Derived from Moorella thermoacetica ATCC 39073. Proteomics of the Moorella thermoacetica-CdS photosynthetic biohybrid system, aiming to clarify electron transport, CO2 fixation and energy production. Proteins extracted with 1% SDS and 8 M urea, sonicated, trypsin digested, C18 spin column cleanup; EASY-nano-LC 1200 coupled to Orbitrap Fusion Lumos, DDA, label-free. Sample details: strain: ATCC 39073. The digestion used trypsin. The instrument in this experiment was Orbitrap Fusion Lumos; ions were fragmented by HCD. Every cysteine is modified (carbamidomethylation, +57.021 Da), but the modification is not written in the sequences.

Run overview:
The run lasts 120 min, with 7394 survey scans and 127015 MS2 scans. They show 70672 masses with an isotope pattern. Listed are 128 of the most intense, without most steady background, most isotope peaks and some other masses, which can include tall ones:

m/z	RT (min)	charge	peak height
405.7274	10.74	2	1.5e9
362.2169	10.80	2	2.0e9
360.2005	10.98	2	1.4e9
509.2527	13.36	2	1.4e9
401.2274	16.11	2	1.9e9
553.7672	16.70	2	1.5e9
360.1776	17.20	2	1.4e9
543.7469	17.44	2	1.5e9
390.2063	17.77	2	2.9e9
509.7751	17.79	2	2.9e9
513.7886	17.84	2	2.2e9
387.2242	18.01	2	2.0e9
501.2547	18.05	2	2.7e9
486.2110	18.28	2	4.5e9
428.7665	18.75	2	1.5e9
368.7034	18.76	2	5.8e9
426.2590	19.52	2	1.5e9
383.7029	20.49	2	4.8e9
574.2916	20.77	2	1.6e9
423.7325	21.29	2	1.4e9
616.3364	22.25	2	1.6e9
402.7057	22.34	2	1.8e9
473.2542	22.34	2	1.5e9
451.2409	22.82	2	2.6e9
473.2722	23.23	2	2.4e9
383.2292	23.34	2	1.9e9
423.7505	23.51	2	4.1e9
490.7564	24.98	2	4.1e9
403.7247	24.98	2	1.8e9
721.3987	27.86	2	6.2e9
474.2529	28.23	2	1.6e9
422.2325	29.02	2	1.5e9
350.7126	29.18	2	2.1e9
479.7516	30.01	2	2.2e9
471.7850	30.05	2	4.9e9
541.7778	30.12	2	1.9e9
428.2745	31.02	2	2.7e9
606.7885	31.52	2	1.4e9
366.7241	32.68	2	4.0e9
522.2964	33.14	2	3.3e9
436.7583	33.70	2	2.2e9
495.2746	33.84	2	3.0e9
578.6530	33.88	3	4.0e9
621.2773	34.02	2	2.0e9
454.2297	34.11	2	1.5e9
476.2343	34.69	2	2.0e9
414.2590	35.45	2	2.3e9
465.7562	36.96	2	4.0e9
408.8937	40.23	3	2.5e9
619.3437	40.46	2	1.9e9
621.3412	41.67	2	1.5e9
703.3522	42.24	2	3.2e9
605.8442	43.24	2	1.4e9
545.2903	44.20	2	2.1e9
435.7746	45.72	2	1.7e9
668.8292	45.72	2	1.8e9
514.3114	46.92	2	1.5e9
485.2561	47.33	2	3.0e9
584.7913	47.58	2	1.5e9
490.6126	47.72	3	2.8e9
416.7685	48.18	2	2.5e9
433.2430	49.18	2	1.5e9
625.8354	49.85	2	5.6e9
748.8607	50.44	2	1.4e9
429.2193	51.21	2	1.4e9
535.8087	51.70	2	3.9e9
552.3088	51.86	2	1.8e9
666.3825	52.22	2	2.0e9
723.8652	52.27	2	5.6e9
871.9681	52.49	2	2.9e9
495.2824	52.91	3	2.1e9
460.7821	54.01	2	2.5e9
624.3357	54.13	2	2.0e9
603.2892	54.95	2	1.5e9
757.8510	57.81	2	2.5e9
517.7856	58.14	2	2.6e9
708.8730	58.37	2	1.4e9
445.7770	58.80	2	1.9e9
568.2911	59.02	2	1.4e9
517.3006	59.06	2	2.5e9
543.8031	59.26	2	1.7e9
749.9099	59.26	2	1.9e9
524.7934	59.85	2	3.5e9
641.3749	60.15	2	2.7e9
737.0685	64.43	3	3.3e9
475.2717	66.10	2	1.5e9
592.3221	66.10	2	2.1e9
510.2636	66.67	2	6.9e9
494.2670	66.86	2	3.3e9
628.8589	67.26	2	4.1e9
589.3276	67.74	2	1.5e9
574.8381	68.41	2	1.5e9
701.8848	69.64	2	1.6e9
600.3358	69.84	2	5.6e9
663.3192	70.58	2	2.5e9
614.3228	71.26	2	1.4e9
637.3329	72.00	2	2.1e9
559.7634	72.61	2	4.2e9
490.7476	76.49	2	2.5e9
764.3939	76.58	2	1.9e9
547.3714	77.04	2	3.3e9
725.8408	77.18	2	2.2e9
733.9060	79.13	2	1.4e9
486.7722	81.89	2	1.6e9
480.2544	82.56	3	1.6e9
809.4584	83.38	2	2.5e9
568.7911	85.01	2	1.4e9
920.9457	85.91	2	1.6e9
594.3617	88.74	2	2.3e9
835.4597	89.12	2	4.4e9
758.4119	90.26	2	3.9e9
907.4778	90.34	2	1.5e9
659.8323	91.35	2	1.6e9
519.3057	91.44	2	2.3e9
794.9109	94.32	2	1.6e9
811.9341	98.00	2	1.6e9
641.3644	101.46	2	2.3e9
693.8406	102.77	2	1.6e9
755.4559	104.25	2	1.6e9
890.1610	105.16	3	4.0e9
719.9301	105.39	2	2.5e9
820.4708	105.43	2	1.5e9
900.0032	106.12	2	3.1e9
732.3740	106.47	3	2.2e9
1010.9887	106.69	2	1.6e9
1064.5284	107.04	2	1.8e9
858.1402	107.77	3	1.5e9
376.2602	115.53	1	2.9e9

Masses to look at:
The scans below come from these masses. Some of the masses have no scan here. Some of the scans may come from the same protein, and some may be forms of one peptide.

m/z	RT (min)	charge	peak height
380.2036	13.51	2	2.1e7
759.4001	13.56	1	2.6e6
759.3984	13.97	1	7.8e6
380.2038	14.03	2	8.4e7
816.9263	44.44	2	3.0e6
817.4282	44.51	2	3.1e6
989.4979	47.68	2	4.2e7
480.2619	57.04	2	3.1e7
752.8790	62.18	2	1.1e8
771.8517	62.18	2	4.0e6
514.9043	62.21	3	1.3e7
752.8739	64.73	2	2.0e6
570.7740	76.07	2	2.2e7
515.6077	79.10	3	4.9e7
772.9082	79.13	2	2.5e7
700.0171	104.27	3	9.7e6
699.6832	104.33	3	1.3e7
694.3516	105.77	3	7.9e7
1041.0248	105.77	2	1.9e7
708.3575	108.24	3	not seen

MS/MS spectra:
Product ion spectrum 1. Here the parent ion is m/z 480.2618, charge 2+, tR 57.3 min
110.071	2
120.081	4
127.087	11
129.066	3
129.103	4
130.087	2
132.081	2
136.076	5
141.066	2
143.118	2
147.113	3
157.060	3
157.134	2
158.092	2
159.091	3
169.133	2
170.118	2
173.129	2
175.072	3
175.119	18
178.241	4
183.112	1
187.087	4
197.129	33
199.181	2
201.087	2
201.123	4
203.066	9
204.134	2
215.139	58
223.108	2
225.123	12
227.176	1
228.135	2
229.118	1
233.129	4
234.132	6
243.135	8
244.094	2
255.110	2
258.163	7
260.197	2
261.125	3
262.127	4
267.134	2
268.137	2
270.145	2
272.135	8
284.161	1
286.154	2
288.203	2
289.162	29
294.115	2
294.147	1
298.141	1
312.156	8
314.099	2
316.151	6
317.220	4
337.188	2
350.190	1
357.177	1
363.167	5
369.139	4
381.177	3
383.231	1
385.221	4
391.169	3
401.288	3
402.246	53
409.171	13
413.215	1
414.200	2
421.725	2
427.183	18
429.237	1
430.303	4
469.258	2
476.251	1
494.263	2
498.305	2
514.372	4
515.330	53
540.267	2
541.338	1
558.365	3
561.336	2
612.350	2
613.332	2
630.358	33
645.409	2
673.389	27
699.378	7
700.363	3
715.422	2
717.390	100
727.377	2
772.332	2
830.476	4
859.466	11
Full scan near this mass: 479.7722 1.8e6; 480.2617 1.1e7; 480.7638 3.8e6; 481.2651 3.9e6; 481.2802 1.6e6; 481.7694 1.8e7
Explained peaks: [(158.09, "y1-NH3"), (173.13, "int. LS-CO"), (175.07, "int. SD-CO"), (175.12, "y1"), (183.11, "int. LS-H2O"), (199.18, "int. LL-CO"), (201.12, "int. LS"), (203.07, "int. SD"), (215.14, "a2"), (225.12, "b2-H2O"), (227.18, "int. LL"), (228.14, "int. LN"), (229.12, "int. DL"), (243.14, "b2"), (272.14, "y2-NH3"), (289.16, "y2"), (298.14, "int. LSD-H2O"), (312.16, "b3-H2O"), (316.15, "int. LSD"), (350.19, "y6-H2O^2+"), (385.22, "y3-NH3"), (402.25, "y3"), (427.18, "b4-H2O"), (429.24, "int. LSDL"), (498.31, "y4-NH3"), (515.33, "y4"), (540.27, "b5-H2O"), (612.35, "y5-H2O"), (613.33, "y5-NH3"), (630.36, "y5"), (699.38, "y6-H2O"), (700.36, "y6-NH3"), (717.39, "y6"), (830.48, "y7")]
Peptide candidates:
* ELSDLLNR, confident
Protein: Glutamyl-tRNA(Gln) amidotransferase subunit A (gatA, Q2RGY4)

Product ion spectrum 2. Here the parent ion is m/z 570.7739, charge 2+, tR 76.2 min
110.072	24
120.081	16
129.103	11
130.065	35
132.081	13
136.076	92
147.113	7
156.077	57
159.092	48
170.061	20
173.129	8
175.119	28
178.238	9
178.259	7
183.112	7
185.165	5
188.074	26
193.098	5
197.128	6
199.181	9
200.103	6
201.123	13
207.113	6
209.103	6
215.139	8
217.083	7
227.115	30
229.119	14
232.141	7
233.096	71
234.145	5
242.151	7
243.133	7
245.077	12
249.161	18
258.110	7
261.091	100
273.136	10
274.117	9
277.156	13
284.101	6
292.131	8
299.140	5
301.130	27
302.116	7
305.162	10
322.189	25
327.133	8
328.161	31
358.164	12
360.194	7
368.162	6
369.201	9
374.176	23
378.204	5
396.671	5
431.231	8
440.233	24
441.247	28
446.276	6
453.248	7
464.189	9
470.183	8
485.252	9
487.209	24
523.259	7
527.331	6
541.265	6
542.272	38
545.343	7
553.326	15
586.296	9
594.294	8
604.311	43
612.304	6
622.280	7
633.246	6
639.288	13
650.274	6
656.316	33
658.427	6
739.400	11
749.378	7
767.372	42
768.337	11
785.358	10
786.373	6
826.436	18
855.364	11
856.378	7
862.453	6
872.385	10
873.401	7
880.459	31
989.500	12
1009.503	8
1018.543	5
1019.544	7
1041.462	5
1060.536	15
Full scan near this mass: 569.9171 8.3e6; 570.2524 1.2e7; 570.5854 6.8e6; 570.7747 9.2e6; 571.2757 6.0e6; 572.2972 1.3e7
Explained peaks: [(110.07, "imm(H)"), (136.08, "imm(Y)"), (156.08, "y1"), (209.10, "y2-H2O"), (227.12, "y2"), (233.10, "a2"), (261.09, "b2"), (328.16, "y3"), (360.19, "int. YLT-H2O"), (374.18, "b3"), (378.20, "int. YLT"), (441.25, "y4"), (541.27, "int. YYLT"), (586.30, "y5-H2O"), (604.31, "y5"), (767.37, "y6"), (862.45, "y7-H2O"), (880.46, "y7"), (1009.50, "y8")]
Peptide candidates:
* MELYYLTAH, confident
Protein: Glutamyl-tRNA(Gln) amidotransferase subunit A (gatA, Q2RGY4)

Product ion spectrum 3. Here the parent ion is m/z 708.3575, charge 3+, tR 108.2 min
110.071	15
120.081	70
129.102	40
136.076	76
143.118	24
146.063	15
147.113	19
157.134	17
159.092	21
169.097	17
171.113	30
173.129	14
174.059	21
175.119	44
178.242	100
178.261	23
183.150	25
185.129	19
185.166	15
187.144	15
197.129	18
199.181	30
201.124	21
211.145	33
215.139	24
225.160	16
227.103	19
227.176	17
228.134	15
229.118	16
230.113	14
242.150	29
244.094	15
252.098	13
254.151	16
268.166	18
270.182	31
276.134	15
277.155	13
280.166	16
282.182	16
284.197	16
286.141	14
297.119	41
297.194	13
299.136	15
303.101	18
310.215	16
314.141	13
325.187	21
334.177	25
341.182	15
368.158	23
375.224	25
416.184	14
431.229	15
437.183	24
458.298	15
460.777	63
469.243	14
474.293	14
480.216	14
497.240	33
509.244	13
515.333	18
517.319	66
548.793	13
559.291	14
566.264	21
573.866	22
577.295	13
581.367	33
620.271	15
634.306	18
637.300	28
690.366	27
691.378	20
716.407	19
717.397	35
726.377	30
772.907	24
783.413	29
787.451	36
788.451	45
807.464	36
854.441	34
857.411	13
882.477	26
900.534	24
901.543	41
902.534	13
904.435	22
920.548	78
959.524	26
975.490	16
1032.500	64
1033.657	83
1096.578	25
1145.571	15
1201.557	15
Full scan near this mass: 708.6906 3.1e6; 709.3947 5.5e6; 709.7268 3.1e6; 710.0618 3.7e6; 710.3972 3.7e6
Against scan 1, this peptide measures about 1163.54 Da heavier. The peaks in common include that scan's y1, y4 and y6.
Explained peaks: [(110.07, "imm(H)"), (136.08, "imm(Y)"), (146.06, "a1"), (174.06, "b1"), (175.12, "y1"), (303.10, "b2"), (416.18, "b3"), (515.33, "y4"), (548.79, "y9^2+"), (691.38, "y12^2+"), (717.40, "y6"), (772.91, "y13^2+"), (854.44, "y14^2+"), (959.52, "y8"), (1096.58, "y9")]
Peptide candidates:
* (ac)-MELYYLTAHELSDLLNR, confident
Protein: Glutamyl-tRNA(Gln) amidotransferase subunit A (gatA, Q2RGY4)
Probable co-eluting peptide: GVEDLLAWILER [z=2] - b3 286.14, y5 716.41, y6 787.45, y7 900.53

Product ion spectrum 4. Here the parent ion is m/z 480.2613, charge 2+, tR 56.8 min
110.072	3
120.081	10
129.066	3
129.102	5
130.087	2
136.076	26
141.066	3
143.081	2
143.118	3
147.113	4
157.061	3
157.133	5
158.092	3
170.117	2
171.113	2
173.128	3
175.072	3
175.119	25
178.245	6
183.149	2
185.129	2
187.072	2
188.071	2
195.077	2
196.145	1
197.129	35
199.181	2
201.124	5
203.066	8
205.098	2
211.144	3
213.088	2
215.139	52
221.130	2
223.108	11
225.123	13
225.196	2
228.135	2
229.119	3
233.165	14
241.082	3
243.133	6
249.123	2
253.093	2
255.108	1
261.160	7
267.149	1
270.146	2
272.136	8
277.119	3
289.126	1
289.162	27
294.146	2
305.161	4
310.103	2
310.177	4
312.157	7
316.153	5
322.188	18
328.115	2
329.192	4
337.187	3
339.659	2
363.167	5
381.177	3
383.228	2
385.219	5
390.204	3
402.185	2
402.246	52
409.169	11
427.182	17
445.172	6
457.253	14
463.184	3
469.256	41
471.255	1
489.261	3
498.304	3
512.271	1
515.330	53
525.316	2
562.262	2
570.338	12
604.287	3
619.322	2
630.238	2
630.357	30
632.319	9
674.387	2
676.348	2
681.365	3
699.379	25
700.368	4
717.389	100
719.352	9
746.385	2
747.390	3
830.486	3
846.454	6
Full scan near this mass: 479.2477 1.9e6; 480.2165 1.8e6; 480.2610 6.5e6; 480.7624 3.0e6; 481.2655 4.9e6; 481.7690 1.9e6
Same precursor as scan 1. The peaks in common include that scan's b2, y1, y2, y3, y4, y5 and y6.
Explained peaks: [(158.09, "y1-NH3"), (173.13, "int. LS-CO"), (175.07, "int. SD-CO"), (175.12, "y1"), (201.12, "int. LS"), (203.07, "int. SD"), (215.14, "a2"), (225.12, "b2-H2O"), (228.14, "int. LN"), (229.12, "int. DL"), (243.13, "b2"), (272.14, "y2-NH3"), (289.16, "y2"), (312.16, "b3-H2O"), (316.15, "int. LSD"), (385.22, "y3-NH3"), (402.25, "y3"), (427.18, "b4-H2O"), (471.26, "precursor-H2O^2+"), (498.30, "y4-NH3"), (515.33, "y4"), (630.36, "y5"), (699.38, "y6-H2O"), (700.37, "y6-NH3"), (717.39, "y6")]
Peptide candidates:
* ELSDLLNR, confident
Protein: Glutamyl-tRNA(Gln) amidotransferase subunit A (gatA, Q2RGY4)

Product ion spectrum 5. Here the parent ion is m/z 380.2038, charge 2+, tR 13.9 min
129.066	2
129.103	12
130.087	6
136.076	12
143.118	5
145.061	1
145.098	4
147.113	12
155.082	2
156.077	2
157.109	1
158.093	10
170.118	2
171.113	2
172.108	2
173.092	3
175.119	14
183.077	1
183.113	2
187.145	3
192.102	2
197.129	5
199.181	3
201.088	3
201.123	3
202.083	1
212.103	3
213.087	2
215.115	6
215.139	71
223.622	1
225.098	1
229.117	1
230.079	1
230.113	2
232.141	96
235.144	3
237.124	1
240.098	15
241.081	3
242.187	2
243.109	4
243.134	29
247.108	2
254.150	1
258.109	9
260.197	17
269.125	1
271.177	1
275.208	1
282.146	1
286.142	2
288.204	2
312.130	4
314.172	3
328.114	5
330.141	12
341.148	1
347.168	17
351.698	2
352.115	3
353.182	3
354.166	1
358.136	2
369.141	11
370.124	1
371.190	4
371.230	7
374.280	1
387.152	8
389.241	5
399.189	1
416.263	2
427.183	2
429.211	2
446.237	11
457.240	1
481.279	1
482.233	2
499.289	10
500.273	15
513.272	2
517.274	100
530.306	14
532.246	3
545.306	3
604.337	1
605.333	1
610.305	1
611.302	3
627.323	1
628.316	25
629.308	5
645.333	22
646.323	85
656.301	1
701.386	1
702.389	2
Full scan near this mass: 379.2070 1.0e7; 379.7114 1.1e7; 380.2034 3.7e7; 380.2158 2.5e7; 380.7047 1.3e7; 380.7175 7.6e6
Explained peaks: [(143.12, "int. AV-CO"), (157.11, "y1-H2O"), (158.09, "y1-NH3"), (171.11, "int. AV"), (173.09, "int. EA-CO"), (175.12, "y1"), (183.08, "int. EA-H2O"), (201.09, "int. EA"), (215.12, "y2-NH3"), (215.14, "a2"), (223.62, "y4^2+"), (232.14, "y2"), (243.13, "b2"), (286.14, "int. AVD"), (314.17, "b3"), (330.14, "y3-NH3"), (347.17, "y3"), (429.21, "y4-NH3"), (446.24, "y4"), (517.27, "y5")]
Peptide candidates:
* IEAVDGR, confident
Protein: Glutamyl-tRNA(Gln) amidotransferase subunit A (gatA, Q2RGY4)

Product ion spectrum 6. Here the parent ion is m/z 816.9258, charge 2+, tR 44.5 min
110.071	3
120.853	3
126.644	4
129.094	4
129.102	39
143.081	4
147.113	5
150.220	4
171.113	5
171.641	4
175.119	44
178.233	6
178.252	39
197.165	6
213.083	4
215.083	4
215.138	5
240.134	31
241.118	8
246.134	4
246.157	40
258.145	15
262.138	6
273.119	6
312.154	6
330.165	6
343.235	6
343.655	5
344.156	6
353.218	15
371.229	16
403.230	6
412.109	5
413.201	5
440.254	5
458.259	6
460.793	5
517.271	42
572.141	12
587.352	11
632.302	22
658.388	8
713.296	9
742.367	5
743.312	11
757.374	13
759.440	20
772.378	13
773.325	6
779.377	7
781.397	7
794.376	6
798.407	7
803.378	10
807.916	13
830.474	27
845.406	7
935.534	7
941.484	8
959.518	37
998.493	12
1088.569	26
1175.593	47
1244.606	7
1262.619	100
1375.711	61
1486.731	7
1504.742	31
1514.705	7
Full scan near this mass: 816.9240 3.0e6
Explained peaks: [(143.08, "int. AA"), (175.12, "y1"), (240.13, "b2-H2O"), (241.12, "b2-NH3"), (258.15, "b2"), (273.12, "y2-NH3"), (312.15, "int. EIS-H2O"), (330.17, "int. EIS"), (343.24, "a3"), (353.22, "b3-H2O"), (371.23, "b3"), (403.23, "y3"), (440.25, "b4-H2O"), (458.26, "b4"), (587.35, "y5"), (658.39, "y6"), (759.44, "y7"), (803.38, "b7"), (807.92, "precursor-H2O^2+"), (830.47, "y8"), (959.52, "y9"), (1088.57, "y10"), (1175.59, "y11"), (1244.61, "y12-H2O"), (1262.62, "y12"), (1375.71, "y13"), (1486.73, "y14-H2O"), (1504.74, "y14")]
Peptide candidates:
* KEISSEEATAAIIDR, confident
Protein: Glutamyl-tRNA(Gln) amidotransferase subunit A (gatA, Q2RGY4)

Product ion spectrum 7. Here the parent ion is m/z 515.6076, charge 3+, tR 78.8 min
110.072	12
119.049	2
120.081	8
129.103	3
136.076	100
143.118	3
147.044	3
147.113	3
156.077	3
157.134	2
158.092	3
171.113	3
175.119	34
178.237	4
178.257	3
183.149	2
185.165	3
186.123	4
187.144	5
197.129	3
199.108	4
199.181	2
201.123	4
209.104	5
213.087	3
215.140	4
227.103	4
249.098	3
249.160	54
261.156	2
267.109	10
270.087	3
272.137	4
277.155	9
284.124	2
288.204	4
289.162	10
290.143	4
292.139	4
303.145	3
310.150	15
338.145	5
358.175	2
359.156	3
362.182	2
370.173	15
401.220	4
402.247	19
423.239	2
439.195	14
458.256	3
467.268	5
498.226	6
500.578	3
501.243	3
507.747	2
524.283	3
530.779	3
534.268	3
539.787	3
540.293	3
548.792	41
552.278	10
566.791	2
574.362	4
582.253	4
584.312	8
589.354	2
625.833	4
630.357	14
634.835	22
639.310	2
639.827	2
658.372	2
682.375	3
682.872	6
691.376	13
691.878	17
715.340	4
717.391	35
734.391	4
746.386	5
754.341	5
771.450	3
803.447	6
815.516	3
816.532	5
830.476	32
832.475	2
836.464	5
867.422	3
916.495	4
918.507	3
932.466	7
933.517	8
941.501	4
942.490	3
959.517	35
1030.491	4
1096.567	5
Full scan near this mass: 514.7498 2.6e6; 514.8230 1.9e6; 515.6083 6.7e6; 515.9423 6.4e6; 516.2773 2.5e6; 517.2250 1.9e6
Compared with scan 1, this peptide measures about 585.29 Da heavier. Recurring here: that scan's y1, y2, y3, y5, y6 and y7.
Explained peaks: [(110.07, "imm(H)"), (136.08, "imm(Y)"), (158.09, "y1-NH3"), (175.12, "y1"), (187.14, "int. LT-CO"), (197.13, "int. LT-H2O"), (201.12, "int. LS"), (209.10, "int. AH"), (215.14, "int. LT"), (249.10, "int. HE-H2O"), (249.16, "a2"), (267.11, "int. HE"), (272.14, "y2-NH3"), (277.16, "b2"), (289.16, "y2"), (292.14, "int. TAH-H2O"), (310.15, "int. TAH"), (338.15, "int. AHE"), (358.18, "b6^2+"), (402.25, "y3"), (423.24, "int. LTAH"), (439.20, "int. TAHE"), (539.79, "y9-H2O^2+"), (540.29, "y9-H2O^2+ iso1"), (548.79, "y9^2+"), (584.31, "y10^2+"), (625.83, "y11-H2O^2+"), (630.36, "y5"), (634.84, "y11^2+"), (682.38, "y12-H2O^2+"), (691.38, "y12^2+"), (691.88, "y12^2+ iso1"), (715.34, "b6"), (717.39, "y6"), (830.48, "y7"), (941.50, "y8-H2O"), (942.49, "y8-NH3"), (959.52, "y8"), (1030.49, "b9"), (1096.57, "y9")]
Peptide candidates:
* YLTAHELSDLLNR, confident
Protein: Glutamyl-tRNA(Gln) amidotransferase subunit A (gatA, Q2RGY4)

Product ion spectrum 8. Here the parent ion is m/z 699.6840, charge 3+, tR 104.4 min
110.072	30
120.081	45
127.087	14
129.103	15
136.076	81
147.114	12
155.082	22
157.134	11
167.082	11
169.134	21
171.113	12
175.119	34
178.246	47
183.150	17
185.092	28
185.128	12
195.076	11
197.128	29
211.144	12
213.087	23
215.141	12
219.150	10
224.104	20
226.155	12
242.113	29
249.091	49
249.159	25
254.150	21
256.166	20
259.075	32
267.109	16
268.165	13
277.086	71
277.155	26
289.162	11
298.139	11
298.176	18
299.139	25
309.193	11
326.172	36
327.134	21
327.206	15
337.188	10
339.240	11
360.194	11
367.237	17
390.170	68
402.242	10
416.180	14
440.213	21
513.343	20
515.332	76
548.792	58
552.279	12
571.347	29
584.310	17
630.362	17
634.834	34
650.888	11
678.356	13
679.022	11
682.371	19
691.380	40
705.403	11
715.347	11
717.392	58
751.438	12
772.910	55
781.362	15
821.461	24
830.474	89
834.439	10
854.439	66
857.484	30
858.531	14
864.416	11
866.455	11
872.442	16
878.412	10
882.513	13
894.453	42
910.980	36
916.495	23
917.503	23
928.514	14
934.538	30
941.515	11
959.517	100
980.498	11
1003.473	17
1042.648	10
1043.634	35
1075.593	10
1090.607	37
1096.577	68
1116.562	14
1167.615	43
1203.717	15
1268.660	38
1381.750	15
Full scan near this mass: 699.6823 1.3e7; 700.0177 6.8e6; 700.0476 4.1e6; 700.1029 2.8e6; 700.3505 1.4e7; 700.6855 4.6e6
Compared with scan 3, this peptide measures about 26.02 Da lighter. Shared peaks include that scan's y4, y6, y8, y9, y9^2+, y12^2+, y13^2+ and y14^2+. Moved by the same mass: that scan's b2 to 277.09, b3 to 390.17.
Explained peaks: [(110.07, "imm(H)"), (136.08, "imm(Y)"), (175.12, "y1"), (197.13, "int. LT-H2O"), (213.09, "b2-CH4SO"), (215.14, "int. LT"), (249.09, "a2"), (249.16, "int. LY-CO"), (259.08, "b2-H2O"), (267.11, "int. HE"), (277.09, "b2"), (277.16, "int. LY"), (289.16, "y2"), (299.14, "int. YY-CO"), (326.17, "b3-CH4SO"), (327.13, "int. YY"), (390.17, "b3"), (402.24, "y3"), (515.33, "y4"), (548.79, "y9^2+"), (584.31, "y10^2+"), (630.36, "y5"), (634.83, "y11^2+"), (682.37, "y12-H2O^2+"), (691.38, "y12^2+"), (717.39, "y6"), (772.91, "y13^2+"), (830.47, "y7"), (854.44, "y14^2+"), (910.98, "y15^2+"), (941.52, "y8-H2O"), (959.52, "y8"), (1096.58, "y9"), (1167.62, "y10"), (1268.66, "y11"), (1381.75, "y12")]
Peptide candidates:
* M(ox)ELYYLTAHELSDLLNR, confident
Protein: Glutamyl-tRNA(Gln) amidotransferase subunit A (gatA, Q2RGY4)

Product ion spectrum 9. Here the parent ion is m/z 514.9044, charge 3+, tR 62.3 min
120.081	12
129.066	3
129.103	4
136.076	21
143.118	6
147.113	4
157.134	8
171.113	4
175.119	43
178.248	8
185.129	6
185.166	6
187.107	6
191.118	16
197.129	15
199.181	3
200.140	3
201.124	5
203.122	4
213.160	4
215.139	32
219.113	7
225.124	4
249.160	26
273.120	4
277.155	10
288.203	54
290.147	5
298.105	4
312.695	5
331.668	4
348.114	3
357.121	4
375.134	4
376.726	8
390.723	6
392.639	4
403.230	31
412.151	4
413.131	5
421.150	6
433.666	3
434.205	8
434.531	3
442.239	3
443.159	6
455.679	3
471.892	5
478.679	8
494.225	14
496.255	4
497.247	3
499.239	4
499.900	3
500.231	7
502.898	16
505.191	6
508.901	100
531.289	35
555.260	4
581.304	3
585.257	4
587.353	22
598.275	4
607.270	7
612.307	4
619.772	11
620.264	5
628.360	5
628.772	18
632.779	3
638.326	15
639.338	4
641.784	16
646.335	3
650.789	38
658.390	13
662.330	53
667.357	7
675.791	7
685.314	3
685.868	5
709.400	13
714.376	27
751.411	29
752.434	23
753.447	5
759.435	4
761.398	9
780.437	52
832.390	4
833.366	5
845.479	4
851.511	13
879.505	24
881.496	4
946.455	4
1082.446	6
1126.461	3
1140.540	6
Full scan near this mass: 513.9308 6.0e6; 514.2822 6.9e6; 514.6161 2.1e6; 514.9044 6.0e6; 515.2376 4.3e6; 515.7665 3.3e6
Compared with scan 6, the neutral mass is about 90.15 Da lighter. The peaks in common include scan 6's y1, y3, y5, y6 and y7.
Explained peaks: [(175.12, "y1"), (215.14, "a2"), (225.12, "b2-H2O"), (273.12, "y2-NH3"), (290.15, "y2"), (403.23, "y3"), (471.89, "y13^3+"), (499.24, "y9^2+"), (508.90, "precursor-H2O^3+"), (587.35, "y5"), (607.27, "y11^2+"), (641.78, "y12-H2O^2+"), (650.79, "y12^2+"), (658.39, "y6"), (759.44, "y7")]
Peptide candidates:
* EISSEEATAAIIDR + a calcium ion in place of two protons (+37.947 Da) (site open), probable
Protein: Glutamyl-tRNA(Gln) amidotransferase subunit A (gatA, Q2RGY4)

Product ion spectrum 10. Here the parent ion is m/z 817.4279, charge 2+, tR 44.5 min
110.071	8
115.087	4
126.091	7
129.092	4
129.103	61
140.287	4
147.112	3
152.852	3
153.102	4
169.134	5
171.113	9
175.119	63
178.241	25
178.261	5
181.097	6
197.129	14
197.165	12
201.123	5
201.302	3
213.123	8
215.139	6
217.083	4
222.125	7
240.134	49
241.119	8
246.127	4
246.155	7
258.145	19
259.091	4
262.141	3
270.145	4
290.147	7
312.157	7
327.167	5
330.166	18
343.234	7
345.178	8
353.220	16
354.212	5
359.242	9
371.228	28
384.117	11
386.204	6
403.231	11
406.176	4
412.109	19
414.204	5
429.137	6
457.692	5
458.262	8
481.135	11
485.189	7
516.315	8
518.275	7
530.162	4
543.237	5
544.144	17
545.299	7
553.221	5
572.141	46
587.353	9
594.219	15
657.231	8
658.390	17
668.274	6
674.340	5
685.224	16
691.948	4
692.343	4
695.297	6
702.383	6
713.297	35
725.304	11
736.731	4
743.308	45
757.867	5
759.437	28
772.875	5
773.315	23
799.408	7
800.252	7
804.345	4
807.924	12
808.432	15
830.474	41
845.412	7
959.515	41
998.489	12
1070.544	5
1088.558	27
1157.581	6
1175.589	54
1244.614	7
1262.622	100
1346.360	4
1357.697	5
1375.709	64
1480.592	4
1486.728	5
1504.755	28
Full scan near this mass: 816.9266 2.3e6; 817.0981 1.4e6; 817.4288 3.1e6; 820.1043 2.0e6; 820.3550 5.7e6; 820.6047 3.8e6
Explained peaks: [(175.12, "y1"), (201.12, "int. IS"), (217.08, "int. SE"), (240.13, "b2-H2O"), (241.12, "b2-NH3"), (258.15, "b2"), (259.09, "int. EE"), (290.15, "y2"), (312.16, "int. EIS-H2O"), (330.17, "int. EIS"), (343.23, "a3"), (353.22, "b3-H2O"), (371.23, "b3"), (386.20, "y3-NH3"), (403.23, "y3"), (458.26, "b4"), (516.32, "y4"), (545.30, "b5"), (587.35, "y5"), (658.39, "y6"), (674.34, "b6"), (759.44, "y7"), (807.92, "precursor-H2O^2+"), (808.43, "precursor-H2O^2+ iso1"), (830.47, "y8"), (959.52, "y9"), (1070.54, "y10-H2O"), (1088.56, "y10"), (1157.58, "y11-H2O"), (1175.59, "y11"), (1244.61, "y12-H2O"), (1262.62, "y12"), (1357.70, "y13-H2O"), (1375.71, "y13"), (1486.73, "y14-H2O"), (1504.76, "y14")]
Peptide candidates:
* KEISSEEATAAIIDR selected as M+1, confident
Protein: Glutamyl-tRNA(Gln) amidotransferase subunit A (gatA, Q2RGY4)

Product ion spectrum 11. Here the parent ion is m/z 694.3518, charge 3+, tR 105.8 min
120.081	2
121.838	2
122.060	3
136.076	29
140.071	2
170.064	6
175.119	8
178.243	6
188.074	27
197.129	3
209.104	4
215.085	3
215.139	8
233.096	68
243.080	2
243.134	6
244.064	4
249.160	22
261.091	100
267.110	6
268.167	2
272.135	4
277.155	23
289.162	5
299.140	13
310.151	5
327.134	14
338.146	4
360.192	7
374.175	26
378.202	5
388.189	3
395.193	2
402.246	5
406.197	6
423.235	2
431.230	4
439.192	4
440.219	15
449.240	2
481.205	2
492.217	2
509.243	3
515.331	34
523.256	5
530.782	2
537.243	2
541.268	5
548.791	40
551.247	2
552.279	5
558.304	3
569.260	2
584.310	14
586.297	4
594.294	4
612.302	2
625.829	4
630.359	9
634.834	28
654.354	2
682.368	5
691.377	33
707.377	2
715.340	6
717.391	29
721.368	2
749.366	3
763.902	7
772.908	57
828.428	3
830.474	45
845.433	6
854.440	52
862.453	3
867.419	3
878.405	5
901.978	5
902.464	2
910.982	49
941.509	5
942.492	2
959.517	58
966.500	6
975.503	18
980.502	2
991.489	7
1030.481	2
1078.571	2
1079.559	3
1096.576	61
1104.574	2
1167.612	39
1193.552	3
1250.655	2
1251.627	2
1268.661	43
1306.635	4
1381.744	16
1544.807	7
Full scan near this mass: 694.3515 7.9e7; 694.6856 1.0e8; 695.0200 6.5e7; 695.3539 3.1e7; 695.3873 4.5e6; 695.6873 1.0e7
Compared with scan 8, the neutral mass is about 16.00 Da lighter. Recurring here: scan 8's y10^2+, y11, y11^2+, y12, y12^2+, y13^2+, y14^2+ and y15^2+. Moved by the same mass: scan 8's b2 to 261.09, b3 to 374.18.
Explained peaks: [(136.08, "imm(Y)"), (175.12, "y1"), (197.13, "int. LT-H2O"), (209.10, "int. AH"), (215.14, "int. LT"), (233.10, "a2"), (243.08, "b2-H2O"), (243.13, "int. EL"), (249.16, "int. LY-CO"), (261.09, "b2"), (267.11, "int. HE"), (272.14, "y2-NH3"), (277.16, "int. LY"), (289.16, "y2"), (299.14, "int. YY-CO"), (310.15, "int. TAH"), (327.13, "int. YY"), (338.15, "int. AHE"), (360.19, "int. YLT-H2O"), (374.18, "b3"), (378.20, "int. YLT"), (388.19, "int. ELY-H2O"), (402.25, "y3"), (406.20, "int. ELY"), (423.24, "int. LTAH"), (439.19, "int. TAHE"), (440.22, "int. LYY"), (449.24, "int. YLTA"), (509.24, "a4"), (515.33, "y4"), (537.24, "b4"), (541.27, "int. YYLT"), (548.79, "y9^2+"), (569.26, "int. ELYY"), (584.31, "y10^2+"), (625.83, "y11-H2O^2+"), (630.36, "y5"), (634.83, "y11^2+"), (682.37, "y12-H2O^2+"), (691.38, "y12^2+"), (717.39, "y6"), (763.90, "y13-H2O^2+"), (772.91, "y13^2+"), (830.47, "y7"), (845.43, "y14-H2O^2+"), (854.44, "y14^2+"), (901.98, "y15-H2O^2+"), (902.46, "y15-NH3^2+"), (910.98, "y15^2+"), (941.51, "y8-H2O"), (942.49, "y8-NH3"), (959.52, "y8"), (966.50, "y16-H2O^2+"), (975.50, "y16^2+"), (1078.57, "y9-H2O"), (1079.56, "y9-NH3"), (1096.58, "y9"), (1167.61, "y10"), (1250.66, "y11-H2O"), (1251.63, "y11-NH3"), (1268.66, "y11"), (1381.74, "y12"), (1544.81, "y13")]
Peptide candidates:
* MELYYLTAHELSDLLNR, confident
Protein: Glutamyl-tRNA(Gln) amidotransferase subunit A (gatA, Q2RGY4)

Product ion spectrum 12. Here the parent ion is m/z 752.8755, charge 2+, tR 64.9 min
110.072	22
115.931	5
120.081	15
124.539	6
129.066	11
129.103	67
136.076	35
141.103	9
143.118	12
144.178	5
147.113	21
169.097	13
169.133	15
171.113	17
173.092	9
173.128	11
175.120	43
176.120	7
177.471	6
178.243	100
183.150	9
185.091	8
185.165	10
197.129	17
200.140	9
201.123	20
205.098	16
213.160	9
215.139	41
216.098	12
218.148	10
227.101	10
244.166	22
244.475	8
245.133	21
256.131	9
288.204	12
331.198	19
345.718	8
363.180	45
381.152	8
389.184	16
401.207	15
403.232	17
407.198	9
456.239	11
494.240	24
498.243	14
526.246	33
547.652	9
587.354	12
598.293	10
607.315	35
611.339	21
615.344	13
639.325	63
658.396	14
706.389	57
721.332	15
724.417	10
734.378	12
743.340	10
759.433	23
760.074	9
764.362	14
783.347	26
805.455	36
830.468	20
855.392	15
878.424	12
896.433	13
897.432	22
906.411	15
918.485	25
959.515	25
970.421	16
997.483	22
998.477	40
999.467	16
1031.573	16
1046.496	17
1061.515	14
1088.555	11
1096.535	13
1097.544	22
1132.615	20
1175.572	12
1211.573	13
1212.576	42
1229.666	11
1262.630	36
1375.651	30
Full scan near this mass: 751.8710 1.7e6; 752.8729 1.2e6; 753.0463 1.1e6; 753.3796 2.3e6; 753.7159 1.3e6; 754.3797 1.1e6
Relative to scan 9, this peptide measures about 37.95 Da lighter. The peaks in common include that scan's y1, y3, y5, y6 and y7.
Explained peaks: [(175.12, "y1"), (215.14, "a2"), (403.23, "y3"), (587.35, "y5"), (658.40, "y6"), (759.43, "y7"), (830.47, "y8"), (959.52, "y9"), (1088.56, "y10"), (1175.57, "y11"), (1262.63, "y12")]
Peptide candidates:
* EISSEEATAAIIDR, probable
Protein: Glutamyl-tRNA(Gln) amidotransferase subunit A (gatA, Q2RGY4)
Probable co-eluting peptide: HGGEILVVPASQVDYM(ox)DVSPK [z=3] - y1 147.11, y2 244.17, y3 331.20, b4 381.15, b5 494.24, b7 706.39, b8 805.46, y7 855.39, y8 970.42

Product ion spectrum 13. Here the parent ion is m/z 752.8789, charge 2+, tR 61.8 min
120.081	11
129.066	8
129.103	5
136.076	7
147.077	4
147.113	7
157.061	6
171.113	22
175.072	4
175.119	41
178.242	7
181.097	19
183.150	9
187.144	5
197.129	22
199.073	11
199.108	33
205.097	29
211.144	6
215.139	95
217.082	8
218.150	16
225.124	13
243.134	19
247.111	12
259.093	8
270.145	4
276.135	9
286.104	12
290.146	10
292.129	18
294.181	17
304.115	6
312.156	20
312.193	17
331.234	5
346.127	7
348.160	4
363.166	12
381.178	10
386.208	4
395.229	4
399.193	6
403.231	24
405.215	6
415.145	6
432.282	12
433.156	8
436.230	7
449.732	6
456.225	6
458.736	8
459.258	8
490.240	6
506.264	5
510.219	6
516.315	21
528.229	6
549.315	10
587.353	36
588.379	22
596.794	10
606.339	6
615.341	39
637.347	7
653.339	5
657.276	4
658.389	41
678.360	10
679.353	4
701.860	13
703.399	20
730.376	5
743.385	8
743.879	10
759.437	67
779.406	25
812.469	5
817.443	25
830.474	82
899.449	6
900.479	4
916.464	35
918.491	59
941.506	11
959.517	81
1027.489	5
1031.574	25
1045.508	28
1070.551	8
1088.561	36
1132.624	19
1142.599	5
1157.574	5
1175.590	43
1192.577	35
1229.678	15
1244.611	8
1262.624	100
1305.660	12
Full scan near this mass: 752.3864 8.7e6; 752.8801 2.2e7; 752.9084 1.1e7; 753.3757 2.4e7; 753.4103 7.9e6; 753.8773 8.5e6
The same precursor as scan 12, but 3 min earlier. The peaks in common include that scan's y5, y6, y7, y8, y9, y10, y11 and y12.
Explained peaks: [(147.08, "int. SS-CO"), (157.06, "int. SS-H2O"), (175.07, "int. SS"), (175.12, "y1"), (199.07, "int. SE-H2O"), (215.14, "a2"), (217.08, "int. SE"), (225.12, "b2-H2O"), (243.13, "b2"), (259.09, "int. EE"), (286.10, "int. SSE-H2O"), (290.15, "y2"), (304.12, "int. SSE"), (312.16, "b3-H2O"), (346.13, "int. SEE"), (386.21, "y3-NH3"), (403.23, "y3"), (433.16, "int. SSEE"), (516.32, "y4"), (528.23, "b5-H2O"), (587.35, "y5"), (657.28, "b6-H2O"), (658.39, "y6"), (679.35, "y13-H2O^2+"), (743.88, "precursor-H2O^2+"), (759.44, "y7"), (812.47, "y8-H2O"), (830.47, "y8"), (941.51, "y9-H2O"), (959.52, "y9"), (1070.55, "y10-H2O"), (1088.56, "y10"), (1157.57, "y11-H2O"), (1175.59, "y11"), (1244.61, "y12-H2O"), (1262.62, "y12")]
Peptide candidates:
* EISSEEATAAIIDR, confident
Protein: Glutamyl-tRNA(Gln) amidotransferase subunit A (gatA, Q2RGY4)
Probable co-eluting peptide: TPIFEHTELFNR [z=2] - b2 199.11, b3 312.19, y3 436.23, b4 459.26, y4 549.32, y5 678.36, y6 779.41, y7 916.46, y8 1045.51, y9 1192.58, y10 1305.66

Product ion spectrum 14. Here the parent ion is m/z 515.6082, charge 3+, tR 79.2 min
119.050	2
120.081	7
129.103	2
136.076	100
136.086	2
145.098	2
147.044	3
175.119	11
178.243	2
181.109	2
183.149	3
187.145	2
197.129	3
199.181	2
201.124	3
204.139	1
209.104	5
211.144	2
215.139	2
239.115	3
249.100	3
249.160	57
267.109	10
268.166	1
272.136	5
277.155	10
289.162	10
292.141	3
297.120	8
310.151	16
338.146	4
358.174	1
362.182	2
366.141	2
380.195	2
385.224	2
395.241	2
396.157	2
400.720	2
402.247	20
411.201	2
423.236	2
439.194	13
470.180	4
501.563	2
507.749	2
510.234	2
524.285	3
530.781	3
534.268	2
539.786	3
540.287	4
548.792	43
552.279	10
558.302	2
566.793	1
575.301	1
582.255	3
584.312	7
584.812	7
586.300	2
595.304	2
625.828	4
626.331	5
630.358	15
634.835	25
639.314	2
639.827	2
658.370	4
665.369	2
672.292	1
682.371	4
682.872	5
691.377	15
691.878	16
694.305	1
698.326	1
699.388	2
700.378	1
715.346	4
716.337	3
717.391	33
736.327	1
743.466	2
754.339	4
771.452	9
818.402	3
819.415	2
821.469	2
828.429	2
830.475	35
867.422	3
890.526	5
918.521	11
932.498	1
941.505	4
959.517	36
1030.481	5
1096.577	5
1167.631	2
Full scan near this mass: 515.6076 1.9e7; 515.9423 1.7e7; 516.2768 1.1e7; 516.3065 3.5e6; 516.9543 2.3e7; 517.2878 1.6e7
The same precursor as scan 7 and at about the same time. Shared peaks include scan 7's y6, y7, y8, y9, y9^2+, y10^2+, y11^2+ and y12^2+.
Explained peaks: [(136.08, "imm(Y)"), (175.12, "y1"), (181.11, "int. AH-CO"), (187.15, "int. LT-CO"), (197.13, "int. LT-H2O"), (201.12, "int. LS"), (209.10, "int. AH"), (215.14, "int. LT"), (239.12, "int. HE-CO"), (249.10, "int. HE-H2O"), (249.16, "a2"), (267.11, "int. HE"), (272.14, "y2-NH3"), (277.16, "b2"), (289.16, "y2"), (292.14, "int. TAH-H2O"), (310.15, "int. TAH"), (338.15, "int. AHE"), (358.17, "b6^2+"), (362.18, "int. HEL-H2O"), (380.20, "int. HEL"), (385.22, "y3-NH3"), (402.25, "y3"), (423.24, "int. LTAH"), (439.19, "int. TAHE"), (539.79, "y9-H2O^2+"), (540.29, "y9-H2O^2+ iso1"), (548.79, "y9^2+"), (558.30, "a5"), (575.30, "y10-H2O^2+"), (584.31, "y10^2+"), (584.81, "y10^2+ iso1"), (586.30, "b5"), (625.83, "y11-H2O^2+"), (626.33, "y11-H2O^2+ iso1"), (630.36, "y5"), (634.84, "y11^2+"), (682.37, "y12-H2O^2+"), (682.87, "y12-H2O^2+ iso1"), (691.38, "y12^2+"), (691.88, "y12^2+ iso1"), (715.35, "b6"), (717.39, "y6"), (828.43, "b7"), (830.48, "y7"), (941.51, "y8-H2O"), (959.52, "y8"), (1030.48, "b9"), (1096.58, "y9")]
Peptide candidates:
* YLTAHELSDLLNR, confident
Protein: Glutamyl-tRNA(Gln) amidotransferase subunit A (gatA, Q2RGY4)

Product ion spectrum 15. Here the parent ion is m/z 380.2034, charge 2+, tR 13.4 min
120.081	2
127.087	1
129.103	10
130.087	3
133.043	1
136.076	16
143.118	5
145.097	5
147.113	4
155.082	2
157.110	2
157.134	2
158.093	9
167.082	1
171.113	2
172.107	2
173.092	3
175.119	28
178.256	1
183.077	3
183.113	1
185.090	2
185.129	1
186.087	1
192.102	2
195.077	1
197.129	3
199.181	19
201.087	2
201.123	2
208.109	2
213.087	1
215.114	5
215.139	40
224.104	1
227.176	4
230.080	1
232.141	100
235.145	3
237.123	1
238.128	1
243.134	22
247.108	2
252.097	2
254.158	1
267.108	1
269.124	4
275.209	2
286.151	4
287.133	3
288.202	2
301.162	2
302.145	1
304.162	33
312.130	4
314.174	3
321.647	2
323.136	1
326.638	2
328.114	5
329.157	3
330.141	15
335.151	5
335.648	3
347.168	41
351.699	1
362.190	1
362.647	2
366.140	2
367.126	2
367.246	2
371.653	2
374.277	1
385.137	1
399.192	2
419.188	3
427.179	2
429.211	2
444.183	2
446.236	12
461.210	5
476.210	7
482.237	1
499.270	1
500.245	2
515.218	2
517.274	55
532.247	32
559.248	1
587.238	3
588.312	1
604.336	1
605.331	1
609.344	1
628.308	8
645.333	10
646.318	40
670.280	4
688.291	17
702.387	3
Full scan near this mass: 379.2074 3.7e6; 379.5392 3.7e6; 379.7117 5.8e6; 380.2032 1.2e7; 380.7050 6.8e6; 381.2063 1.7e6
The same precursor as scan 5 and at about the same time. The peaks in common include that scan's b2, b3, y1, y2, y3, y4 and y5.
Explained peaks: [(143.12, "int. AV-CO"), (157.11, "y1-H2O"), (158.09, "y1-NH3"), (171.11, "int. AV"), (173.09, "int. EA-CO"), (175.12, "y1"), (183.08, "int. EA-H2O"), (201.09, "int. EA"), (215.11, "y2-NH3"), (215.14, "a2"), (232.14, "y2"), (243.13, "b2"), (314.17, "b3"), (329.16, "y3-H2O"), (330.14, "y3-NH3"), (347.17, "y3"), (429.21, "y4-NH3"), (446.24, "y4"), (500.25, "y5-NH3"), (517.27, "y5"), (628.31, "y6-H2O"), (646.32, "y6")]
Peptide candidates:
* IEAVDGR, confident
Protein: Glutamyl-tRNA(Gln) amidotransferase subunit A (gatA, Q2RGY4)

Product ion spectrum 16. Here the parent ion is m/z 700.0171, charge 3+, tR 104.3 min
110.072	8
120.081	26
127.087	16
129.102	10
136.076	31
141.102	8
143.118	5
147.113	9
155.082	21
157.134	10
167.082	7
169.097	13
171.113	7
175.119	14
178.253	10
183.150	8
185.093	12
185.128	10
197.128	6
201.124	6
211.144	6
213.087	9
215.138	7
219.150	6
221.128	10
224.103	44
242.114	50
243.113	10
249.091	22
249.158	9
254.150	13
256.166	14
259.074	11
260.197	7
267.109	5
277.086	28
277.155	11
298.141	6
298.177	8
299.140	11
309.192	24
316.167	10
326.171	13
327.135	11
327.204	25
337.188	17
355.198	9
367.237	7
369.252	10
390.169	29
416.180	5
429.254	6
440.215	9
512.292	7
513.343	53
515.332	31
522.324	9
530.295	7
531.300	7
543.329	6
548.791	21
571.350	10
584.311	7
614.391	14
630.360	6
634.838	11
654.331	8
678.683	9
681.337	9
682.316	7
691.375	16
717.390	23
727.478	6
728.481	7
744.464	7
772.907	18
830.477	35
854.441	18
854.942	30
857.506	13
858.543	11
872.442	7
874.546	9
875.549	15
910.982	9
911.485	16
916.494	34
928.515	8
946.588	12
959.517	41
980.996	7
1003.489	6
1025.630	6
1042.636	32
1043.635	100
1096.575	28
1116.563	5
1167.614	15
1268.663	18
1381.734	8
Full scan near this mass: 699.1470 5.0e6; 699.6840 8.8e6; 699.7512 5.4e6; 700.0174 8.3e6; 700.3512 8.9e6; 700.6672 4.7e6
Explained peaks: [(110.07, "imm(H)"), (136.08, "imm(Y)"), (175.12, "y1"), (213.09, "b2-CH4SO"), (249.09, "a2"), (259.07, "b2-H2O"), (277.09, "b2"), (326.17, "b3-CH4SO"), (390.17, "b3"), (515.33, "y4"), (548.79, "y9^2+"), (584.31, "y10^2+"), (630.36, "y5"), (634.84, "y11^2+"), (691.38, "y12^2+"), (717.39, "y6"), (772.91, "y13^2+"), (830.48, "y7"), (854.44, "y14^2+"), (854.94, "y14^2+ iso1"), (910.98, "y15^2+"), (911.49, "y15^2+ iso1"), (959.52, "y8"), (1096.58, "y9"), (1167.61, "y10"), (1268.66, "y11"), (1381.73, "y12")]
Peptide candidates:
* M(ox)ELYYLTAHELSDLLNR selected as M+1, confident
Protein: Glutamyl-tRNA(Gln) amidotransferase subunit A (gatA, Q2RGY4)

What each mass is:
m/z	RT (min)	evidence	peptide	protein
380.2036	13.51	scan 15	IEAVDGR	gatA
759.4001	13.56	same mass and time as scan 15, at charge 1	IEAVDGR	gatA
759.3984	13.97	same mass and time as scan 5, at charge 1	IEAVDGR	gatA
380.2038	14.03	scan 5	IEAVDGR	gatA
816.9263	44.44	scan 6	KEISSEEATAAIIDR	gatA
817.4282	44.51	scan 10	KEISSEEATAAIIDR selected as M+1	gatA
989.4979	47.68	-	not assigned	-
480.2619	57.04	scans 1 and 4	ELSDLLNR	gatA
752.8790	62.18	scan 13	EISSEEATAAIIDR	gatA
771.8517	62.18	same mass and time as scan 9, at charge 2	EISSEEATAAIIDR with a calcium ion in place of two protons (+37.947 Da); the site is not settled	gatA
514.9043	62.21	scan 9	EISSEEATAAIIDR and a calcium ion in place of two protons (+37.947 Da), position not fixed by the fragments	gatA
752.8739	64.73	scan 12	EISSEEATAAIIDR	gatA
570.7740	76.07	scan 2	MELYYLTAH	gatA
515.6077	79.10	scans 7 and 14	YLTAHELSDLLNR	gatA
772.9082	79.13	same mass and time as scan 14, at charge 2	YLTAHELSDLLNR	gatA
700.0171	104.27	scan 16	M(ox)ELYYLTAHELSDLLNR selected as M+1	gatA
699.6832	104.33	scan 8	M(ox)ELYYLTAHELSDLLNR	gatA
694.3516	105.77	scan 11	MELYYLTAHELSDLLNR	gatA
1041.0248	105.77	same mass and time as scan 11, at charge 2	MELYYLTAHELSDLLNR	gatA
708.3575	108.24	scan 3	(ac)-MELYYLTAHELSDLLNR	gatA

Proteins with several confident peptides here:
- Scans 1, 2, 3, 4, 5, 6, 7, 8, 9, 10, 11, 12, 13, 14, 15 and 16: 7 peptides of Glutamyl-tRNA(Gln) amidotransferase subunit A (gatA, Q2RGY4). These scans cover residues 1-39 of its 487 residues.